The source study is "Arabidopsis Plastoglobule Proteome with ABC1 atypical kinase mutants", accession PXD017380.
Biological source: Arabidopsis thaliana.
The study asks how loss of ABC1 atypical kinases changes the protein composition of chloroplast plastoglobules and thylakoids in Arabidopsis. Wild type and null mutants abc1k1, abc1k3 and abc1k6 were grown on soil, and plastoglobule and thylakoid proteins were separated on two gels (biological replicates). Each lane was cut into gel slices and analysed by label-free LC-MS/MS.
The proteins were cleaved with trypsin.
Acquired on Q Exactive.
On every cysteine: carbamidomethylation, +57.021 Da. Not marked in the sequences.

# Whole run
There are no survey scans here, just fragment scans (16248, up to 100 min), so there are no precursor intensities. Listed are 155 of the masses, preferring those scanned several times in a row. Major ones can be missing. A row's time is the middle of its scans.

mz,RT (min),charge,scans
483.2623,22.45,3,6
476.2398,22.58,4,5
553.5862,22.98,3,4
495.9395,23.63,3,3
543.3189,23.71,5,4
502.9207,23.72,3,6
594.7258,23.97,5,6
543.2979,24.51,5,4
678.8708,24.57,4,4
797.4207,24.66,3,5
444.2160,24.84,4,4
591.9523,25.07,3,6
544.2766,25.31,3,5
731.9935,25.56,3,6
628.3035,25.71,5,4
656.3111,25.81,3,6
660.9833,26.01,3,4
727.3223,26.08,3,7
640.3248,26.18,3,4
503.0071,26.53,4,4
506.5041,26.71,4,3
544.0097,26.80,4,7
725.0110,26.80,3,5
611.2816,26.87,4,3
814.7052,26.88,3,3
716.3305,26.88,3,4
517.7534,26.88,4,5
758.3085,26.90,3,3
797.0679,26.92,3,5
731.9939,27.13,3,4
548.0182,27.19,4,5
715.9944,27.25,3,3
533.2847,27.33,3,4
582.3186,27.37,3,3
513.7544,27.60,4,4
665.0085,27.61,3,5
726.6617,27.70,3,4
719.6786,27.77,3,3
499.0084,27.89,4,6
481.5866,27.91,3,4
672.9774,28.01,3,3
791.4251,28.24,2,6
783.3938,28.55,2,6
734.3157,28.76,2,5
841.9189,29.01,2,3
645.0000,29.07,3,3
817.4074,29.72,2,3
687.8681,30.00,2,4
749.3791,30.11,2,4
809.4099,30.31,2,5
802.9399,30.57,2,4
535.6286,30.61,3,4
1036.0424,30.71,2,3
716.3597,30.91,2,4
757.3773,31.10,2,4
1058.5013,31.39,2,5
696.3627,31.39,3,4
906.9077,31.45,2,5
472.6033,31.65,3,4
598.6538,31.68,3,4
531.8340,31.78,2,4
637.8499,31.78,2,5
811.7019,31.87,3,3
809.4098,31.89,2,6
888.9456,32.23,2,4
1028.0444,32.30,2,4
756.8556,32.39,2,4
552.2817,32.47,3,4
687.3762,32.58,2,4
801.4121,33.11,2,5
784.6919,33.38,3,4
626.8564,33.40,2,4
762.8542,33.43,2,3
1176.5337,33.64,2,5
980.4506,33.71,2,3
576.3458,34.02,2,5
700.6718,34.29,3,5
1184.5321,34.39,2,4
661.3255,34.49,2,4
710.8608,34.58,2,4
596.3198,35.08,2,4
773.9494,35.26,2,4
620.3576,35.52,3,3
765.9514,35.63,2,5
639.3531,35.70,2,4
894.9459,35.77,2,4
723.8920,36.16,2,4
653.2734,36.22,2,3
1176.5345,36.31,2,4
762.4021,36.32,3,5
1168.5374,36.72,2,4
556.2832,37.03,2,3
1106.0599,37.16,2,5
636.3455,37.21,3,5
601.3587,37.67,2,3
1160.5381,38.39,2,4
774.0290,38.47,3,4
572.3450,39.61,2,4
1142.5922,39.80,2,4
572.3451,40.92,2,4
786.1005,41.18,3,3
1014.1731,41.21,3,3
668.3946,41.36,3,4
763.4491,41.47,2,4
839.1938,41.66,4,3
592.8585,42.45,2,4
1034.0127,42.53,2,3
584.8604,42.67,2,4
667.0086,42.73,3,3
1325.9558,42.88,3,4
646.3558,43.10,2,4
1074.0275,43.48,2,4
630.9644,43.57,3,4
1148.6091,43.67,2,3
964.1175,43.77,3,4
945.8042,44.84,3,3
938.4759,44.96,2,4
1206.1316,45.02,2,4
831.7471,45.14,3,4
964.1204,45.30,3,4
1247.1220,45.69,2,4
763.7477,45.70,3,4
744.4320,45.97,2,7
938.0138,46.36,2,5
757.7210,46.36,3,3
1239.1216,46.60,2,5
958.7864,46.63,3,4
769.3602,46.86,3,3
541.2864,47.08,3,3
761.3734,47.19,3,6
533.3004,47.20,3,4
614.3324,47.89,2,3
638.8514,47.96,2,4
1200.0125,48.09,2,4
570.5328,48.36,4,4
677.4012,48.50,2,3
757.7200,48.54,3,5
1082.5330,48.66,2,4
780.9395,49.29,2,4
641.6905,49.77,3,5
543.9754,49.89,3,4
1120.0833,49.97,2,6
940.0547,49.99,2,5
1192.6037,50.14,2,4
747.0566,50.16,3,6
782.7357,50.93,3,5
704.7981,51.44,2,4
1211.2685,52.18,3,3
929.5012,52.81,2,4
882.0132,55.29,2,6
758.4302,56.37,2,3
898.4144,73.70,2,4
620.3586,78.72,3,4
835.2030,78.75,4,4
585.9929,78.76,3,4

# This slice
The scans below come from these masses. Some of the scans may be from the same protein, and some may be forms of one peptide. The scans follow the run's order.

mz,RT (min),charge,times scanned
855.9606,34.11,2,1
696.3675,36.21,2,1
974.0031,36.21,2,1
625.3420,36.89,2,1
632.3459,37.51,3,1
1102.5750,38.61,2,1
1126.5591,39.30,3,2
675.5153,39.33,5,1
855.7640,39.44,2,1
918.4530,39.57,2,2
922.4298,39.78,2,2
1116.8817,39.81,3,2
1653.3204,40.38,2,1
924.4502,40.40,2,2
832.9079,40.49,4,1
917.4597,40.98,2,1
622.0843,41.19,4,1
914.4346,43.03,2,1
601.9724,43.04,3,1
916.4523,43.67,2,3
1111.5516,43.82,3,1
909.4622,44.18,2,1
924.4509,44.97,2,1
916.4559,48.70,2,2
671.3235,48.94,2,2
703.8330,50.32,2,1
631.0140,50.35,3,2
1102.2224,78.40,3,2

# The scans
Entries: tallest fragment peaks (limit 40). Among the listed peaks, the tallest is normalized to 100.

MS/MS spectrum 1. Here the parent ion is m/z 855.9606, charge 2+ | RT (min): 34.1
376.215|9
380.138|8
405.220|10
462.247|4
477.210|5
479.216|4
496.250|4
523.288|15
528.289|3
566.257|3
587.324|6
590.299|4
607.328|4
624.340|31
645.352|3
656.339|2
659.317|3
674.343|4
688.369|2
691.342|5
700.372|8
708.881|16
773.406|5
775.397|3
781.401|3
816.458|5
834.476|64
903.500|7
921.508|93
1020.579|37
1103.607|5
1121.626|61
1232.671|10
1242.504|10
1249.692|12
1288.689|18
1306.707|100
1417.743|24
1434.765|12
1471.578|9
Possible identities: {"IYQGQTVSPITFQTK": 0.99}
Protein: Thiosulfate/3-mercaptopyruvate sulfurtransferase 1, mitochondrial (STR1, O64530)
Assigned peaks: [(405.220, "b3"), (477.210, "internal YQGQ"), (523.288, "y4"), (587.324, "internal PITFQ"), (590.299, "b5"), (624.340, "y5"), (645.352, "y12-NH3++"), (688.369, "internal PITFQT"), (691.342, "b6"), (708.881, "y13-H2O++"), (816.458, "y7-H2O"), (834.476, "y7"), (903.500, "y8-H2O"), (921.508, "y8"), (1020.579, "y9"), (1103.607, "y10-H2O"), (1121.626, "y10"), (1232.671, "y11-NH3"), (1249.692, "y11"), (1288.689, "y12-H2O"), (1306.707, "y12"), (1417.743, "y13-NH3"), (1434.765, "y13")]

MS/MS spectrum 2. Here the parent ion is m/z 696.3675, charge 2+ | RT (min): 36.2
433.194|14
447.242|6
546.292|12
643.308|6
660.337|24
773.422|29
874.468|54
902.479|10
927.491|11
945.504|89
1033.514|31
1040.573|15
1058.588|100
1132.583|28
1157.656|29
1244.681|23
Possible identities: {"M(ox)SVLATLNLDGNK": 0.99}
Protein: Leucine-rich repeat (LRR) family protein (At3g20820, Q9LT39)
Assigned peaks: [(546.292, "y5"), (643.308, "y6-NH3"), (660.337, "y6"), (773.422, "y7"), (874.468, "y8"), (927.491, "y9-H2O"), (945.504, "y9"), (1040.573, "y10-H2O"), (1058.588, "y10"), (1157.656, "y11"), (1244.681, "y12")]

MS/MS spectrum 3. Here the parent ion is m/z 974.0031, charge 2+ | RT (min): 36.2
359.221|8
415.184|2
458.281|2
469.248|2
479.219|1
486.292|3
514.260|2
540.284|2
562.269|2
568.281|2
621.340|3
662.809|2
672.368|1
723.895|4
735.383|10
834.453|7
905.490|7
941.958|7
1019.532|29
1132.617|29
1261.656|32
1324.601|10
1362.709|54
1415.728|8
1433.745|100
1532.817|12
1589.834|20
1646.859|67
Possible identities: {"NSVGGVATEINAVNYVSPR": 0.99}
Protein: Photosystem II CP43 reaction center protein (psbC, P56778)
Assigned peaks: [(514.260, "b6"), (568.281, "b7-NH3"), (621.340, "y5"), (735.383, "y6"), (834.453, "y7"), (905.490, "y8"), (1019.532, "y9"), (1132.617, "y10"), (1261.656, "y11"), (1362.709, "y12"), (1415.728, "y13-H2O"), (1433.745, "y13"), (1532.817, "y14"), (1589.834, "y15"), (1646.859, "y16")]

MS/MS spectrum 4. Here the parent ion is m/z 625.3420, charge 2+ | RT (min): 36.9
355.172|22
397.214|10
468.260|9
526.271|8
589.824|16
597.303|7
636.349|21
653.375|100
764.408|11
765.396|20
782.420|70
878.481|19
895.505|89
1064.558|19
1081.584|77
Possible identities: {"APWLEPLRGPN": 0.99}
Protein: Photosystem II CP43 reaction center protein (psbC, P56778)
Assigned peaks: [(355.172, "b3"), (468.260, "b4"), (526.271, "internal PWLE"), (589.824, "y10++"), (597.303, "b5"), (636.349, "y6-NH3"), (653.375, "y6"), (764.408, "y7-H2O"), (765.396, "y7-NH3"), (782.420, "y7"), (878.481, "y8-NH3"), (895.505, "y8"), (1064.558, "y9-NH3"), (1081.584, "y9")]

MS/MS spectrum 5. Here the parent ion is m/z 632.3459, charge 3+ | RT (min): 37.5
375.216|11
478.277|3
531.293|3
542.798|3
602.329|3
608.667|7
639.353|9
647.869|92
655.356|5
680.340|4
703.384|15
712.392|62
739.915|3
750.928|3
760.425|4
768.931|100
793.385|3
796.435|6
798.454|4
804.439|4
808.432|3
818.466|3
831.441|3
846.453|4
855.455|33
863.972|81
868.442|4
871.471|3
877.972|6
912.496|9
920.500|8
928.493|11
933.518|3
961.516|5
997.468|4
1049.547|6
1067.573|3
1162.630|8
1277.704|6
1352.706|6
Possible identities: {"APW(kyn)LEPLRGPNGLDLSR": 0.90}
Protein: Photosystem II CP43 reaction center protein (psbC, P56778)
Assigned peaks: [(542.798, "y10++"), (608.667, "y16+++"), (639.353, "y12-NH3++"), (647.869, "y12++"), (680.340, "b6-H2O"), (703.384, "b13++"), (712.392, "y13++"), (760.425, "y14-NH3++"), (768.931, "y14++"), (808.432, "b15-H2O++"), (855.455, "y15-NH3++"), (863.972, "y15++"), (871.471, "y8"), (912.496, "y16++"), (928.493, "y9"), (1067.573, "y10-NH3"), (1277.704, "y12-NH3")]

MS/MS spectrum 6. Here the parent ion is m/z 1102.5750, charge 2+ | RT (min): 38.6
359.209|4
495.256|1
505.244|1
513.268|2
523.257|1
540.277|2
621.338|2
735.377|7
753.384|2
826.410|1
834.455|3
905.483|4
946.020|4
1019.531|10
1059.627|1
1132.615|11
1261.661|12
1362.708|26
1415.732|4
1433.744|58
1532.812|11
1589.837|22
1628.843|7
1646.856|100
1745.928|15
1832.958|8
Relative to scan 3, the neutral mass is about 257.14 Da heavier. Shared peaks include that scan's y9, y10, y11, y12, y13, y14, y15 and y16.
Possible identities: {"GSLNSVGGVATEINAVNYVSPR": 0.99}
Protein: Photosystem II CP43 reaction center protein (psbC, P56778)
Assigned peaks: [(359.209, "y3"), (540.277, "b6-H2O"), (621.338, "y5"), (735.377, "y6"), (834.455, "y7"), (905.483, "y8"), (1019.531, "y9"), (1132.615, "y10"), (1261.661, "y11"), (1362.708, "y12"), (1415.732, "y13-H2O"), (1433.744, "y13"), (1532.812, "y14"), (1589.837, "y15"), (1628.843, "y16-H2O"), (1646.856, "y16"), (1745.928, "y17"), (1832.958, "y18")]

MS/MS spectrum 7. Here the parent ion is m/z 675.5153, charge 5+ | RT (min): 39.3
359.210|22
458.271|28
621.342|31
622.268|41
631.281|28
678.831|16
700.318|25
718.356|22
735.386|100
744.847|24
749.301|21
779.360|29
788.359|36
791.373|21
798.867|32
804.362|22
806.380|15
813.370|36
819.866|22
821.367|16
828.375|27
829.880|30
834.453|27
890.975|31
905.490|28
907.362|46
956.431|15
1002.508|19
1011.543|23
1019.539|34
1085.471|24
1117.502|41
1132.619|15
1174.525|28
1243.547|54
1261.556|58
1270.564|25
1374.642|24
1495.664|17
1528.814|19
Possible identities: {"SAEYM(ox)THAPLGSLNSVGGVATEINAVNYVSPR + an iron(III) ion in place of three protons (+52.911 Da) (site open)": 0.35, "anything else": 0.65}
Protein: Photosystem II CP43 reaction center protein (psbC, P56778), if the peptide is right
Assigned peaks: [(359.210, "y3"), (458.271, "y4"), (621.342, "y5"), (622.268, "b12-H2O++"), (631.281, "b12++"), (678.831, "b13-H2O++"), (718.356, "y6-NH3"), (735.386, "y6"), (744.847, "b14++"), (779.360, "b15-H2O++"), (788.359, "b15++"), (813.370, "y15-NH3++"), (834.453, "y7"), (905.490, "y8"), (907.362, "b8"), (1002.508, "y9-NH3"), (1019.539, "y9"), (1117.502, "b10"), (1132.619, "y10"), (1174.525, "b11"), (1243.547, "b12-H2O"), (1261.556, "b12"), (1270.564, "b25++"), (1374.642, "b13")]

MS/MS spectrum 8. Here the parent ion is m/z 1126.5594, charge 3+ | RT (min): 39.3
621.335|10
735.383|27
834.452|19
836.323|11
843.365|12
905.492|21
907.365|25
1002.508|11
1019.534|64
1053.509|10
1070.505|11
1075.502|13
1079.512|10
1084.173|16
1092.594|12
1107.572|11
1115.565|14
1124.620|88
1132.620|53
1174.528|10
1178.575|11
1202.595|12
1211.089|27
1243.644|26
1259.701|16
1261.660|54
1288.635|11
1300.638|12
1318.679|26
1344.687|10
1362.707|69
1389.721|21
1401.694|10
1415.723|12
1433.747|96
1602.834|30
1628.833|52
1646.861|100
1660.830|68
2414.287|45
Possible identities: no peptide assigned

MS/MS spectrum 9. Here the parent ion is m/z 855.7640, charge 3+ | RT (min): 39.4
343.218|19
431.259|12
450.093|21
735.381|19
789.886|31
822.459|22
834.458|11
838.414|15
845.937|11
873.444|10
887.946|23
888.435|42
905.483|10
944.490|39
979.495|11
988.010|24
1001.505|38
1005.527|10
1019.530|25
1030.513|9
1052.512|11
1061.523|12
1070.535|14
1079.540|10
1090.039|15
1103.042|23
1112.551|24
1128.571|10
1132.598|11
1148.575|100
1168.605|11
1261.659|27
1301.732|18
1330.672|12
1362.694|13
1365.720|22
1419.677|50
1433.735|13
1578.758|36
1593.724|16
Possible identities: {"AAAAGFEKGIDRDFEPVLSM(ox)TPLN": 0.90}
Protein: Photosystem II CP43 reaction center protein (psbC, P56778)
Assigned peaks: [(789.886, "b15++"), (838.414, "b16++"), (873.444, "y8-NH3"), (887.946, "b17++"), (944.490, "b18++"), (979.495, "b19-NH3++"), (988.010, "b19++"), (1030.513, "y18-NH3++"), (1052.512, "b20-H2O++"), (1061.523, "b20++"), (1103.042, "b21-H2O++"), (1112.551, "y19++"), (1578.758, "b15")]

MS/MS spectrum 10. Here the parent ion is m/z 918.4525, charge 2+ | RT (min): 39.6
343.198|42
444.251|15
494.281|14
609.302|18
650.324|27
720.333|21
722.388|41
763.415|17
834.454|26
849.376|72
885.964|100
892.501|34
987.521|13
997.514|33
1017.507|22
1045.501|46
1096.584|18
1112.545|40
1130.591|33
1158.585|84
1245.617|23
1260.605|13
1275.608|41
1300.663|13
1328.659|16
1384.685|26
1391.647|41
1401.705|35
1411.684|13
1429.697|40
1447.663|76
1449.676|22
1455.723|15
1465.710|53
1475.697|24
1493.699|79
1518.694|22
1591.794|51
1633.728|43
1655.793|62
Possible identities: no confident match

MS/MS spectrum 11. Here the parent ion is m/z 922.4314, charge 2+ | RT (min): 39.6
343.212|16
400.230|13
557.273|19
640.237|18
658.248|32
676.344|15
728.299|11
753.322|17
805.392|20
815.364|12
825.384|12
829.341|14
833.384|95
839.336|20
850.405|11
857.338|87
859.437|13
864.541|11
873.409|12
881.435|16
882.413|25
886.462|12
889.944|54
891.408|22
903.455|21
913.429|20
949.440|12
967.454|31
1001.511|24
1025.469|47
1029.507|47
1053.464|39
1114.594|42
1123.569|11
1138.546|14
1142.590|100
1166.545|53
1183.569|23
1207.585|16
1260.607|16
Possible identities: {"GIDRDFEPVLSM(ox)TPLN + an aluminium ion in place of three protons (+23.958 Da) (site open)": 0.40, "anything else": 0.60}
Protein: Photosystem II CP43 reaction center protein (psbC, P56778), if the peptide is right
Assigned peaks: [(557.273, "b5"), (829.341, "a7"), (839.336, "b7-H2O"), (857.338, "b7"), (913.429, "precursor-H2O++"), (1025.469, "a9"), (1053.464, "b9"), (1138.546, "a10"), (1166.545, "b10")]

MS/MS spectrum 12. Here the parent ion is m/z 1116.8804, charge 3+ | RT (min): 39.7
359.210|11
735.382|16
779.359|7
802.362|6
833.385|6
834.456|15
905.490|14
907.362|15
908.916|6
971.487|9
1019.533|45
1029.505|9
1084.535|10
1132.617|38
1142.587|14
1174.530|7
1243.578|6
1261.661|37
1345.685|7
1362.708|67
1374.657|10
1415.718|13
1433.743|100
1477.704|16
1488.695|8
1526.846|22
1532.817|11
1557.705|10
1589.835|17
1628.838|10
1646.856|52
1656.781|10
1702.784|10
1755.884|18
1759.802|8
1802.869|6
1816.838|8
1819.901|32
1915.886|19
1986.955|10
Relative to scan 6, this peptide measures about 1144.48 Da heavier. The peaks in common include scan 6's y9, y10, y11, y12, y13, y14, y15 and y16.
Possible identities: {"SAEYM(ox)THAPLGSLNS(fo)VGGVATEINAVNYVSPR": 0.75, "SAEYMTH(ox)APLGSLNS(fo)VGGVATEINAVNYVSPR": 0.10, "anything else": 0.15}
Localization is not certain.
Protein: Photosystem II CP43 reaction center protein (psbC, P56778)
Assigned peaks, taking the likeliest candidate: [(359.210, "y3"), (735.382, "y6"), (802.362, "b15++"), (834.456, "y7"), (905.490, "y8"), (907.362, "b8"), (908.916, "b18++"), (1019.533, "y9"), (1132.617, "y10"), (1174.530, "b11"), (1261.661, "y11"), (1345.685, "y12-NH3"), (1362.708, "y12"), (1374.657, "b13"), (1415.718, "y13-H2O"), (1433.743, "y13"), (1488.695, "b14"), (1532.817, "y14"), (1589.835, "y15"), (1628.838, "y16-H2O"), (1646.856, "y16"), (1702.784, "b16"), (1759.802, "b17"), (1816.838, "b18"), (1915.886, "b19"), (1986.955, "b20")]

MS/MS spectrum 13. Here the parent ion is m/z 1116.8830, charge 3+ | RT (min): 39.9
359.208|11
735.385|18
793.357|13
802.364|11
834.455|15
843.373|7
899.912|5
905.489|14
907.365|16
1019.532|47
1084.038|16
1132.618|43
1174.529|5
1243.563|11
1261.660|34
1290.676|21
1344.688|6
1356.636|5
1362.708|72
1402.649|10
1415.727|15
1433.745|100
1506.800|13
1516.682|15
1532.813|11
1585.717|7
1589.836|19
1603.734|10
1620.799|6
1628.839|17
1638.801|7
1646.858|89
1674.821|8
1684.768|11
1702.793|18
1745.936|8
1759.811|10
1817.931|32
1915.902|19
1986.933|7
Compared with scan 6, this peptide measures about 1144.49 Da heavier. The peaks in common include scan 6's y10, y11, y12, y13, y14, y15, y16 and y17.
Possible identities: {"SAEYM(ox)THAPLGS(fo)LNSVGGVATEINAVNYVSPR": 0.65, "SAEYM(ox)THAPLGSLNS(fo)VGGVATEINAVNYVSPR": 0.10, "SAEYMTH(ox)APLGS(fo)LNSVGGVATEINAVNYVSPR": 0.05, "anything else": 0.20}
Localization is not certain.
Protein: Photosystem II CP43 reaction center protein (psbC, P56778)
Assigned peaks, taking the likeliest candidate: [(359.208, "y3"), (735.385, "y6"), (793.357, "b15-H2O++"), (802.364, "b15++"), (834.455, "y7"), (843.373, "b16-NH3++"), (899.912, "b18-H2O++"), (905.489, "y8"), (907.365, "b8"), (1019.532, "y9"), (1132.618, "y10"), (1174.529, "b11"), (1261.660, "y11"), (1344.688, "y12-H2O"), (1362.708, "y12"), (1402.649, "b13"), (1415.727, "y13-H2O"), (1433.745, "y13"), (1516.682, "b14"), (1532.813, "y14"), (1585.717, "b15-H2O"), (1589.836, "y15"), (1603.734, "b15"), (1628.839, "y16-H2O"), (1646.858, "y16"), (1674.821, "precursor++"), (1684.768, "b16-H2O"), (1702.793, "b16"), (1745.936, "y17"), (1759.811, "b17"), (1915.902, "b19"), (1986.933, "b20")]

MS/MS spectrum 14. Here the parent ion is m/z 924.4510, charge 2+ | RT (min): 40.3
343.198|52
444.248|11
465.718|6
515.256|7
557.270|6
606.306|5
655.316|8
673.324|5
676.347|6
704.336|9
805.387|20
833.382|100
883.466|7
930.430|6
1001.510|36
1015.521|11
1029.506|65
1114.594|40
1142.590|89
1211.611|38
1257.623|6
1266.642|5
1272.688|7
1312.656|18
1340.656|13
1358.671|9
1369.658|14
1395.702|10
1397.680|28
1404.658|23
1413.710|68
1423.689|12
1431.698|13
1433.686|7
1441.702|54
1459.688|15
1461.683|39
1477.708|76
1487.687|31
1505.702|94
Possible identities: {"GIDRDFEPVLS(fo)M(ox)TPLN": 0.90}
Protein: Photosystem II CP43 reaction center protein (psbC, P56778)
Assigned peaks: [(343.198, "y3"), (444.248, "y4"), (465.718, "b8++"), (515.256, "b9++"), (557.270, "b5"), (673.324, "internal PVLS(fo)M(ox)T"), (676.347, "a6"), (704.336, "b6"), (805.387, "a7"), (833.382, "b7"), (930.430, "b8"), (1001.510, "a9"), (1015.521, "y9"), (1029.506, "b9"), (1114.594, "a10"), (1142.590, "b10"), (1257.623, "b11"), (1340.656, "b12-CH4SO"), (1404.658, "b12"), (1441.702, "b13-CH4SO"), (1477.708, "a13"), (1487.687, "b13-H2O"), (1505.702, "b13")]

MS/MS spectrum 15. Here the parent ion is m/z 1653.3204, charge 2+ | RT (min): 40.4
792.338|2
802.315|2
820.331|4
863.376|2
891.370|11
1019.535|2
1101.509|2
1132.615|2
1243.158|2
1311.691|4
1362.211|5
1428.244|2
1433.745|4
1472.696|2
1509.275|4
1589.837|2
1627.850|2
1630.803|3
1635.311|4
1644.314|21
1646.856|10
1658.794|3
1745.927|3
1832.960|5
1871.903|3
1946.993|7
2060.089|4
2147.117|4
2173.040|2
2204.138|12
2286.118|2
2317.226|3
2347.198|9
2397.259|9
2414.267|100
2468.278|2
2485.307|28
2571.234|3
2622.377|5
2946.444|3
Possible identities: {"SAEYMTHAPLGSLNSVGGVATEINAVNYVSPR isolated at M+1": 0.99}
Protein: Photosystem II CP43 reaction center protein (psbC, P56778)
Assigned peaks: [(792.338, "a7"), (802.315, "b7-H2O"), (820.331, "b7"), (863.376, "a8"), (891.370, "b8"), (1019.535, "y9"), (1101.509, "b10"), (1132.615, "y10"), (1243.158, "y25++"), (1311.691, "y26++"), (1362.211, "y27++"), (1433.745, "y13"), (1472.696, "b14"), (1509.275, "y29++"), (1589.837, "y15"), (1630.803, "a16"), (1644.314, "precursor-NH3++"), (1646.856, "y16"), (1658.794, "b16"), (1745.927, "y17"), (1832.960, "y18"), (1871.903, "b19"), (1946.993, "y19"), (2060.089, "y20"), (2147.117, "y21"), (2173.040, "b22"), (2204.138, "y22"), (2286.118, "b23"), (2317.226, "y23"), (2397.259, "y24-NH3"), (2414.267, "y24"), (2468.278, "y25-NH3"), (2485.307, "y25"), (2622.377, "y26"), (2946.444, "b29")]

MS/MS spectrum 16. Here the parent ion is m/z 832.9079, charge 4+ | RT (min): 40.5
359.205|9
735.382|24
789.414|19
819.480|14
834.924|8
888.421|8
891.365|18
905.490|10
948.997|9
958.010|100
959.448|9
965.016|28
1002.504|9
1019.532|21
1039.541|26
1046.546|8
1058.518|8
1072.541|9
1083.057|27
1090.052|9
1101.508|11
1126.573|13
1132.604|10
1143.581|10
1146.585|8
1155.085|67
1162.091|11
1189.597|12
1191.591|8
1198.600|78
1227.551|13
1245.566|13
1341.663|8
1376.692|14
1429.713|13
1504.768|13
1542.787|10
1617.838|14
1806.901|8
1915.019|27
Possible identities: {"SAEYMTHAPLGSLNSVGGVATEINAVNYVSPR with an aluminium ion in place of three protons (+23.958 Da); the site is not settled": 0.40, "anything else": 0.60}
Protein: Photosystem II CP43 reaction center protein (psbC, P56778), if the peptide is right
Assigned peaks: [(359.205, "y3"), (735.382, "y6"), (891.365, "b8"), (905.490, "y8"), (1002.504, "y9-NH3"), (1019.532, "y9"), (1101.508, "b10"), (1162.091, "y23-H2O++"), (1227.551, "b12-H2O"), (1245.566, "b12")]

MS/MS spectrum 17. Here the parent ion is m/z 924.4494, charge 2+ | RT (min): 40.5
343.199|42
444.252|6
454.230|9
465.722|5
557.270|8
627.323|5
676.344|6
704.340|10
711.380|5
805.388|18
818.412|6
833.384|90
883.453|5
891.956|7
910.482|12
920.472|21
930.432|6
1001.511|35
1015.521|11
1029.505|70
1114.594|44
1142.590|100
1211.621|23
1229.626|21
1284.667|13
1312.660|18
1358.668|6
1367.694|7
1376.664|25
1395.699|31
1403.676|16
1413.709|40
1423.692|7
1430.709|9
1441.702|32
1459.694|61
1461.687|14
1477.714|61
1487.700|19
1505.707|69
The same precursor as scan 14 and at about the same time. A modification may sit on another residue here, which would move the fragments between the two sites. Shared peaks include that scan's b7, b8, b8++, b9, b10, b13, y3 and y9.
Possible identities: {"GIDRDFEPVLSM(ox)T(fo)PLN": 0.90}
Protein: Photosystem II CP43 reaction center protein (psbC, P56778)
Assigned peaks: [(343.199, "y3"), (454.230, "y4-H2O"), (465.722, "b8++"), (557.270, "b5"), (676.344, "a6"), (704.340, "b6"), (805.388, "a7"), (833.384, "b7"), (930.432, "b8"), (1001.511, "a9"), (1015.521, "y9"), (1029.505, "b9"), (1114.594, "a10"), (1142.590, "b10"), (1211.621, "b11-H2O"), (1229.626, "b11"), (1312.660, "b12-CH4SO"), (1376.664, "b12"), (1441.702, "b13-CH4SO"), (1477.714, "a13"), (1487.700, "b13-H2O"), (1505.707, "b13")]

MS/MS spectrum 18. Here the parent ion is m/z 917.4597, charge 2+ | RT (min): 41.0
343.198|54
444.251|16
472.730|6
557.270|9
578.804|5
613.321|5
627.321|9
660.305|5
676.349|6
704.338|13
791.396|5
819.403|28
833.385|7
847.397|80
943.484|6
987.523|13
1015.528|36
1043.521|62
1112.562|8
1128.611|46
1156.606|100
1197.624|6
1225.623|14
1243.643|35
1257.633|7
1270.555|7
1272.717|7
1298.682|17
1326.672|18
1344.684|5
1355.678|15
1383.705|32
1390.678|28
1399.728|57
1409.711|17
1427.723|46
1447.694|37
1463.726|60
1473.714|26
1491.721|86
Against scan 17, the neutral mass is about 13.98 Da lighter. Recurring here: scan 17's b5, b6 and y3. Shifted by that mass: that scan's b13 to 1491.721.
Possible identities: {"GIDRDFE(me)PVLSM(ox)TPLN": 0.90}
Protein: Photosystem II CP43 reaction center protein (psbC, P56778)
Assigned peaks: [(343.198, "y3"), (444.251, "y4"), (472.730, "b8++"), (557.270, "b5"), (578.804, "b10++"), (613.321, "b11-H2O++"), (660.305, "y6-H2O"), (676.349, "a6"), (704.338, "b6"), (791.396, "y7"), (819.403, "a7"), (847.397, "b7"), (987.523, "y9"), (1015.528, "a9"), (1043.521, "b9"), (1112.562, "y10-H2O"), (1128.611, "a10"), (1156.606, "b10"), (1225.623, "b11-H2O"), (1243.643, "b11"), (1326.672, "b12-CH4SO"), (1390.678, "b12"), (1427.723, "b13-CH4SO"), (1463.726, "a13"), (1473.714, "b13-H2O"), (1491.721, "b13")]

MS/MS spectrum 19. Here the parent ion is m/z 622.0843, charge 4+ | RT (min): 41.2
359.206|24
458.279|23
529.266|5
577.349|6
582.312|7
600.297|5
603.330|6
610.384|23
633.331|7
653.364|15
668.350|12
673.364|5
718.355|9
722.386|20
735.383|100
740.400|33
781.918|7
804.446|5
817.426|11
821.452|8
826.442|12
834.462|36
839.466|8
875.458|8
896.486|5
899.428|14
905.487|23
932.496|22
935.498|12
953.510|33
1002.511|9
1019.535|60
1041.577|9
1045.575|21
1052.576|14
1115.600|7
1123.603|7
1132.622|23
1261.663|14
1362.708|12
Against scan 6, this peptide measures about 281.17 Da heavier. Recurring here: scan 6's y3, y6, y7, y8, y9, y10, y11 and y12.
Possible identities: {"APLGSLNSVGGVATEINAVNYVSPR": 0.99}
Protein: Photosystem II CP43 reaction center protein (psbC, P56778)
Assigned peaks: [(359.206, "y3"), (458.279, "y4"), (603.330, "y5-H2O"), (653.364, "b7"), (718.355, "y6-NH3"), (722.386, "b8-H2O"), (735.383, "y6"), (740.400, "b8"), (817.426, "y7-NH3"), (821.452, "b9-H2O"), (834.462, "y7"), (839.466, "b9"), (896.486, "b10"), (905.487, "y8"), (935.498, "b11-H2O"), (953.510, "b11"), (1002.511, "y9-NH3"), (1019.535, "y9"), (1052.576, "b12"), (1115.600, "y10-NH3"), (1123.603, "b13"), (1132.622, "y10"), (1261.663, "y11"), (1362.708, "y12")]

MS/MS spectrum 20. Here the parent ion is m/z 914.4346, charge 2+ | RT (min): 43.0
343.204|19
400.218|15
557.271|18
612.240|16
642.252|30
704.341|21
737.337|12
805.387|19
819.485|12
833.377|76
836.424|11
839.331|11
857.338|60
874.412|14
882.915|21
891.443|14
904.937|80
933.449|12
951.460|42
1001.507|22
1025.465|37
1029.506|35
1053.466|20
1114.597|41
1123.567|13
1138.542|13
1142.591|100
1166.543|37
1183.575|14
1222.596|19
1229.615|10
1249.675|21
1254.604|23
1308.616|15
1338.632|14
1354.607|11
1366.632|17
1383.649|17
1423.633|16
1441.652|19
Possible identities: {"GIDRDFEPVLSMTPLN + an aluminium ion in place of three protons (+23.958 Da) (site open)": 0.40, "anything else": 0.60}
Protein: Photosystem II CP43 reaction center protein (psbC, P56778), if the peptide is right
Assigned peaks: [(343.204, "y3"), (557.271, "b5"), (704.341, "b6"), (839.331, "b7-H2O"), (857.338, "b7"), (1025.465, "a9"), (1053.466, "b9"), (1166.543, "b10"), (1366.632, "b12-H2O")]

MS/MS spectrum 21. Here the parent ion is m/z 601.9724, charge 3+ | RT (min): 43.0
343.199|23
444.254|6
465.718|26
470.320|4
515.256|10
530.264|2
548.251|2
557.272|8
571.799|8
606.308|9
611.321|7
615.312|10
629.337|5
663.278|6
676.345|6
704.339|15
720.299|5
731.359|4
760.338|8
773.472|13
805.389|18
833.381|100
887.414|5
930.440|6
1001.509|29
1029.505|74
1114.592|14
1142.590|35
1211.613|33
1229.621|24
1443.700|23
Against scan 18, this peptide measures about 30.01 Da lighter. Recurring here: scan 18's b5, b6 and y3.
Possible identities: {"GIDRDFEPVLSMTPLN": 0.99}
Protein: Photosystem II CP43 reaction center protein (psbC, P56778)
Assigned peaks: [(343.199, "y3"), (465.718, "b8++"), (515.256, "b9++"), (548.251, "internal RDFE"), (557.272, "b5"), (571.799, "b10++"), (606.308, "b11-H2O++"), (615.312, "b11++"), (629.337, "internal PVLSMT"), (676.345, "a6"), (704.339, "b6"), (731.359, "b13++"), (805.389, "a7"), (833.381, "b7"), (930.440, "b8"), (1001.509, "a9"), (1029.505, "b9"), (1114.592, "a10"), (1142.590, "b10"), (1211.613, "b11-H2O"), (1229.621, "b11"), (1443.700, "b13-H2O")]

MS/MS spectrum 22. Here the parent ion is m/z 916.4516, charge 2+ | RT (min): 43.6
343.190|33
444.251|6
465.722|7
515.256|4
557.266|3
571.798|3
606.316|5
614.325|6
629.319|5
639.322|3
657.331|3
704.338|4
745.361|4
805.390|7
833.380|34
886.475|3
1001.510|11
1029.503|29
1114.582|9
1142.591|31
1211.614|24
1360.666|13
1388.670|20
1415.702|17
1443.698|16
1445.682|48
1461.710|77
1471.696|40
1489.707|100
Compared with scan 17, the neutral mass is about 16.00 Da lighter. Shared peaks include that scan's b5, b6, b7, b8++, b9 and b10. Moved by the same mass: scan 17's b13 to 1489.707.
Possible identities: {"GIDRDFEPVLS(fo)MTPLN": 0.75, "GIDRDFEPVLSMT(fo)PLN": 0.15}
Localization is not certain.
Protein: Photosystem II CP43 reaction center protein (psbC, P56778)
Assigned peaks, taking the likeliest candidate: [(444.251, "y4"), (465.722, "b8++"), (515.256, "b9++"), (557.266, "b5"), (571.798, "b10++"), (629.319, "b11++"), (657.331, "internal PVLS(fo)MT"), (704.338, "b6"), (745.361, "b13++"), (805.390, "a7"), (833.380, "b7"), (1001.510, "a9"), (1029.503, "b9"), (1142.591, "b10"), (1360.666, "a12"), (1388.670, "b12"), (1461.710, "a13"), (1471.696, "b13-H2O"), (1489.707, "b13")]

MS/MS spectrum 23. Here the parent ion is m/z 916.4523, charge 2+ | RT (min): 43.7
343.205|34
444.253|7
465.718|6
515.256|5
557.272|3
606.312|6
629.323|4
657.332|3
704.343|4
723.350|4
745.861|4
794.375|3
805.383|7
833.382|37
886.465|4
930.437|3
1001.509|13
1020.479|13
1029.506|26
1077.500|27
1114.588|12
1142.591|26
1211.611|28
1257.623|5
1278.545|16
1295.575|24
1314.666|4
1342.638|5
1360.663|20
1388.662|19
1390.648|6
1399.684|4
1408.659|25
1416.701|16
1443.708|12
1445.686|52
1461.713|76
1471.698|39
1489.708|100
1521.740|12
Against scan 17, the neutral mass is about 15.99 Da lighter. Recurring here: that scan's b5, b6, b7, b8, b8++, b9, b10 and y3. Shifted by that mass: that scan's b13 to 1489.708.
Possible identities: {"GIDRDFEPVLS(fo)MTPLN": 0.90}
Protein: Photosystem II CP43 reaction center protein (psbC, P56778)
Assigned peaks: [(343.205, "y3"), (444.253, "y4"), (465.718, "b8++"), (515.256, "b9++"), (557.272, "b5"), (629.323, "b11++"), (657.332, "internal PVLS(fo)MT"), (704.343, "b6"), (805.383, "a7"), (833.382, "b7"), (930.437, "b8"), (1001.509, "a9"), (1029.506, "b9"), (1114.588, "a10"), (1142.591, "b10"), (1257.623, "b11"), (1360.663, "a12"), (1388.662, "b12"), (1390.648, "y12"), (1461.713, "a13"), (1471.698, "b13-H2O"), (1489.708, "b13")]

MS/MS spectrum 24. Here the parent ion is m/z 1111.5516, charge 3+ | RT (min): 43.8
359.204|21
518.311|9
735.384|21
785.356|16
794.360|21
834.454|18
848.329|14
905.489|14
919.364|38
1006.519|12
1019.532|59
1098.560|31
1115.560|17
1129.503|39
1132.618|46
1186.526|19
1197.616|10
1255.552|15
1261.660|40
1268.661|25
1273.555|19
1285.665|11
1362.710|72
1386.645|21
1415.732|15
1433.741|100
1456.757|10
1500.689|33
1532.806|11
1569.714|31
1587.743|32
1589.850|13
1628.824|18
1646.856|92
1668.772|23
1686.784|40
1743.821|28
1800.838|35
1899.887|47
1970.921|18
Possible identities: {"S(fo)AEYMTHAPLGSLNSVGGVATEINAVNYVSPR": 0.50, "SAEYMT(fo)HAPLGSLNSVGGVATEINAVNYVSPR": 0.30, "anything else": 0.20}
Localization is not certain.
Protein: Photosystem II CP43 reaction center protein (psbC, P56778), if the peptide is right
Assigned peaks, taking the likeliest candidate: [(359.204, "y3"), (735.384, "y6"), (785.356, "b15-H2O++"), (794.360, "b15++"), (834.454, "y7"), (848.329, "b7"), (905.489, "y8"), (919.364, "b8"), (1006.519, "y29+++"), (1019.532, "y9"), (1129.503, "b10"), (1132.618, "y10"), (1186.526, "b11"), (1255.552, "b12-H2O"), (1261.660, "y11"), (1273.555, "b12"), (1362.710, "y12"), (1386.645, "b13"), (1415.732, "y13-H2O"), (1433.741, "y13"), (1500.689, "b14"), (1532.806, "y14"), (1569.714, "b15-H2O"), (1589.850, "y15"), (1628.824, "y16-H2O"), (1646.856, "y16"), (1668.772, "b16-H2O"), (1686.784, "b16"), (1743.821, "b17"), (1800.838, "b18"), (1899.887, "b19"), (1970.921, "b20")]

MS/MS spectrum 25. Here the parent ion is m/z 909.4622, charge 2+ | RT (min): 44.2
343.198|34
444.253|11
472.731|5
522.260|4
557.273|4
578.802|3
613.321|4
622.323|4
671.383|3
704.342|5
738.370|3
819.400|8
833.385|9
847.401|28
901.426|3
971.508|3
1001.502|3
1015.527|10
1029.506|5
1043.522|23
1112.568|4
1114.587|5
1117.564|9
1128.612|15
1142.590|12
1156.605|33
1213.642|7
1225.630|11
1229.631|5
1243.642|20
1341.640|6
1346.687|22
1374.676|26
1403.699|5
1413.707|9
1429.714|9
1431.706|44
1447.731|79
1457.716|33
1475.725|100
Against scan 21, this peptide measures about 14.01 Da heavier. Recurring here: scan 21's b5, b6 and y3. Moved by the same mass, divided by the ion's charge: scan 21's b7 to 847.401, b8++ to 472.731, b9 to 1043.522, b9++ to 522.260, b10 to 1156.605.
Possible identities: {"GIDRDFE(me)PVLSMTPLN": 0.90}
Protein: Photosystem II CP43 reaction center protein (psbC, P56778)
Assigned peaks: [(343.198, "y3"), (444.253, "y4"), (472.731, "b8++"), (522.260, "b9++"), (557.273, "b5"), (578.802, "b10++"), (613.321, "b11-H2O++"), (622.323, "b11++"), (704.342, "b6"), (738.370, "b13++"), (819.400, "a7"), (847.401, "b7"), (1015.527, "a9"), (1043.522, "b9"), (1114.587, "y10"), (1128.612, "a10"), (1156.605, "b10"), (1225.630, "b11-H2O"), (1243.642, "b11"), (1346.687, "a12"), (1374.676, "b12"), (1447.731, "a13"), (1457.716, "b13-H2O"), (1475.725, "b13")]

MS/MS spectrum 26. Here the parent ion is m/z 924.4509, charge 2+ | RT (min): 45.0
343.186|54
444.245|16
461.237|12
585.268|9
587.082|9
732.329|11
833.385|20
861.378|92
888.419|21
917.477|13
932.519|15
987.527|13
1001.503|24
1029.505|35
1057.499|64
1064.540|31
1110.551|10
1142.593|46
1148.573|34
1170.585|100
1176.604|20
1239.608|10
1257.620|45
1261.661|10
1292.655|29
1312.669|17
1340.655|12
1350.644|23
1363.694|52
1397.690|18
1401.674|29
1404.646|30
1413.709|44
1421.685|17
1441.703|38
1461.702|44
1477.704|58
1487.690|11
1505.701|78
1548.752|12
The same precursor as scan 14, but 5 min later. A modification may sit on another residue here, which would move the fragments between the two sites. The peaks in common include scan 14's b11, b12, b13 and y4.
Possible identities: {"(fo)-GIDRDFEPVLSM(ox)TPLN": 0.75, "anything else": 0.25}
Protein: Photosystem II CP43 reaction center protein (psbC, P56778), if the peptide is right
Assigned peaks: [(444.245, "y4"), (585.268, "b5"), (732.329, "b6"), (833.385, "a7"), (861.378, "b7"), (987.527, "y9"), (1029.505, "a9"), (1057.499, "b9"), (1142.593, "a10"), (1170.585, "b10"), (1239.608, "b11-H2O"), (1257.620, "b11"), (1340.655, "b12-CH4SO"), (1404.646, "b12"), (1441.703, "b13-CH4SO"), (1477.704, "a13"), (1487.690, "b13-H2O"), (1505.701, "b13")]

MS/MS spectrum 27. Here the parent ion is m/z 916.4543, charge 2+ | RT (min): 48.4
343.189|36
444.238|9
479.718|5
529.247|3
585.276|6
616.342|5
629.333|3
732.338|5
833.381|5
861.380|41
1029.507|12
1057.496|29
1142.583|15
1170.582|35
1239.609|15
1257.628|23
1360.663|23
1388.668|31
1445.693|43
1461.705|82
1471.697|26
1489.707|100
Same precursor as scan 23, but 5 min later. A modification may sit on another residue here, which would move the fragments between the two sites. Shared peaks include that scan's b11, b12 and b13.
Possible identities: {"(fo)-GIDRDFEPVLSMTPLN": 0.50, "anything else": 0.50}
Protein: Photosystem II CP43 reaction center protein (psbC, P56778), if the peptide is right
Assigned peaks: [(444.238, "y4"), (479.718, "b8++"), (529.247, "b9++"), (629.333, "internal PVLSMT"), (732.338, "b6"), (833.381, "a7"), (861.380, "b7"), (1029.507, "a9"), (1057.496, "b9"), (1142.583, "a10"), (1170.582, "b10"), (1239.609, "b11-H2O"), (1257.628, "b11"), (1360.663, "a12"), (1388.668, "b12"), (1461.705, "a13"), (1471.697, "b13-H2O"), (1489.707, "b13")]

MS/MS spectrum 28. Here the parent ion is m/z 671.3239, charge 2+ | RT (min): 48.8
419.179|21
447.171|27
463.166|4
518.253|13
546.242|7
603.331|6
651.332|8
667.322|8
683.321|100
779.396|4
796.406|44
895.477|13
Possible identities: {"TSLPHM(ox)LPTEEA": 0.25, "TSLPH(ox)MLPTEEA": 0.10, "TSLP(ox)HMLPTEEA": 0.05, "anything else": 0.60}
Localization is not certain.
Protein: Thiosulfate/3-mercaptopyruvate sulfurtransferase 1, mitochondrial (STR1, O64530), if the peptide is right
Assigned peaks, taking the likeliest candidate: [(546.242, "y5"), (683.321, "b6"), (796.406, "b7")]

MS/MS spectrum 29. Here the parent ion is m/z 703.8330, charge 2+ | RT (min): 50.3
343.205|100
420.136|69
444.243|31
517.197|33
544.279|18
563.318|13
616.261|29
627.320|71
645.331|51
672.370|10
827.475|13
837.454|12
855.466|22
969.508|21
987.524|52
Possible identities: {"(fo)-DFEPVLSM(ox)TPLN": 0.40, "anything else": 0.60}
Protein: Photosystem II CP43 reaction center protein (psbC, P56778), if the peptide is right
Assigned peaks: [(420.136, "b3"), (444.243, "y4"), (517.197, "b4"), (544.279, "internal PVLSM(ox)"), (616.261, "b5"), (645.331, "internal PVLSM(ox)T"), (969.508, "y9-H2O"), (987.524, "y9")]

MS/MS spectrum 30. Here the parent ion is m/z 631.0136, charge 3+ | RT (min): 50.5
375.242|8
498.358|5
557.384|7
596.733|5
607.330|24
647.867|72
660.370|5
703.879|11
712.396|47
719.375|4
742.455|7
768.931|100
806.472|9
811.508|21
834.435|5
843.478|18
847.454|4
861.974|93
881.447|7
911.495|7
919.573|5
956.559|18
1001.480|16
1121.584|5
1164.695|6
Compared with scan 5, this peptide measures about 4.00 Da lighter. The peaks in common include scan 5's y12++, y13++ and y14++. Moved by the same mass, divided by the ion's charge: that scan's y15++ to 861.974.
Possible identities: {"APWLEPLRGPNGLDLSR": 0.90}
Protein: Photosystem II CP43 reaction center protein (psbC, P56778)
Assigned peaks: [(375.242, "y3"), (607.330, "b11-H2O++"), (647.867, "y12++"), (660.370, "y6"), (703.879, "y13-NH3++"), (712.396, "y13++"), (768.931, "y14++"), (861.974, "y15++")]

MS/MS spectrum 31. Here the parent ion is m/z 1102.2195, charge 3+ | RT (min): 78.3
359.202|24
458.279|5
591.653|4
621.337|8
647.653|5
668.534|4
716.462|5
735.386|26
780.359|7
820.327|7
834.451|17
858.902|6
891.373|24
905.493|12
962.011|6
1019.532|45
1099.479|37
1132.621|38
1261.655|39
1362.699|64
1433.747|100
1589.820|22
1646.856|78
Compared with scan 19, this peptide measures about 819.33 Da heavier. Shared peaks include that scan's y4, y6, y7, y8, y9, y10, y11 and y12.
Possible identities: {"SAEYMTHAPLGSLNSVGGVATEINAVNYVSPR": 0.99}
Protein: Photosystem II CP43 reaction center protein (psbC, P56778)
Assigned peaks: [(359.202, "y3"), (458.279, "y4"), (621.337, "y5"), (735.386, "y6"), (780.359, "b15++"), (820.327, "b7"), (834.451, "y7"), (891.373, "b8"), (905.493, "y8"), (1019.532, "y9"), (1132.621, "y10"), (1261.655, "y11"), (1362.699, "y12"), (1433.747, "y13"), (1589.820, "y15"), (1646.856, "y16")]

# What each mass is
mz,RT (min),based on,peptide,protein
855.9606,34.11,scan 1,IYQGQTVSPITFQTK,STR1
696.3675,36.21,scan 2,M(ox)SVLATLNLDGNK,Leucine-rich repeat (LRR) family protein (Q9LT39)
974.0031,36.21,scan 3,NSVGGVATEINAVNYVSPR,psbC
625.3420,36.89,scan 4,APWLEPLRGPN,psbC
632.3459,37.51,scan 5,APW(kyn)LEPLRGPNGLDLSR,psbC
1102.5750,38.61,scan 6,GSLNSVGGVATEINAVNYVSPR,psbC
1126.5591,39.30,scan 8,unlabelled,-
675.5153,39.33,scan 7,"SAEYM(ox)THAPLGSLNSVGGVATEINAVNYVSPR plus an iron(III) ion in place of three protons (+52.911 Da), site not determined (only a guess)","psbC, if the peptide is right"
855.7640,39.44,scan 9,AAAAGFEKGIDRDFEPVLSM(ox)TPLN,psbC
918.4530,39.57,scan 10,unlabelled,-
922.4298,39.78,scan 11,"GIDRDFEPVLSM(ox)TPLN and an aluminium ion in place of three protons (+23.958 Da), position not fixed by the fragments (only a guess)","psbC, if the peptide is right"
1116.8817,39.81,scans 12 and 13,SAEYM(ox)THAPLGSLNS(fo)VGGVATEINAVNYVSPR (site uncertain),psbC
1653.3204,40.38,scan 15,SAEYMTHAPLGSLNSVGGVATEINAVNYVSPR isolated at M+1,psbC
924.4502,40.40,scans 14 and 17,GIDRDFEPVLSM(ox)T(fo)PLN,psbC
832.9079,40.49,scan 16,SAEYMTHAPLGSLNSVGGVATEINAVNYVSPR with an aluminium ion in place of three protons (+23.958 Da) (unlocalised) (only a guess),"psbC, if the peptide is right"
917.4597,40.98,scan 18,GIDRDFE(me)PVLSM(ox)TPLN,psbC
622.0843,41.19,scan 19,APLGSLNSVGGVATEINAVNYVSPR,psbC
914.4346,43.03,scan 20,GIDRDFEPVLSMTPLN with an aluminium ion in place of three protons (+23.958 Da); the site is not settled (only a guess),"psbC, if the peptide is right"
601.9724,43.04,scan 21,GIDRDFEPVLSMTPLN,psbC
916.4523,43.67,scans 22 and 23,GIDRDFEPVLS(fo)MTPLN,psbC
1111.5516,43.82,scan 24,S(fo)AEYMTHAPLGSLNSVGGVATEINAVNYVSPR (only a guess),"psbC, if the peptide is right"
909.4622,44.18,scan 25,GIDRDFE(me)PVLSMTPLN,psbC
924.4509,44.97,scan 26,(fo)-GIDRDFEPVLSM(ox)TPLN (uncertain),"psbC, if the peptide is right"
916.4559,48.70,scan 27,(fo)-GIDRDFEPVLSMTPLN (uncertain),"psbC, if the peptide is right"
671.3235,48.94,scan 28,TSLPHM(ox)LPTEEA (only a guess),"STR1, if the peptide is right"
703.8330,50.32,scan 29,(fo)-DFEPVLSM(ox)TPLN (only a guess),"psbC, if the peptide is right"
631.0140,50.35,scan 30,APWLEPLRGPNGLDLSR,psbC
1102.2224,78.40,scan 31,SAEYMTHAPLGSLNSVGGVATEINAVNYVSPR,psbC

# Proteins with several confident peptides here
- Scans 3, 4, 5, 6, 9, 12, 13, 14, 15, 17, 18, 19, 21, 22, 23, 25, 30 and 31: 8 peptides of Photosystem II CP43 reaction center protein (psbC, P56778). These scans cover residues 363-379, 392-423 and 450-473 of its 473 residues. Scans 7, 11, 16, 20, 24, 26, 27 and 29 may belong here too.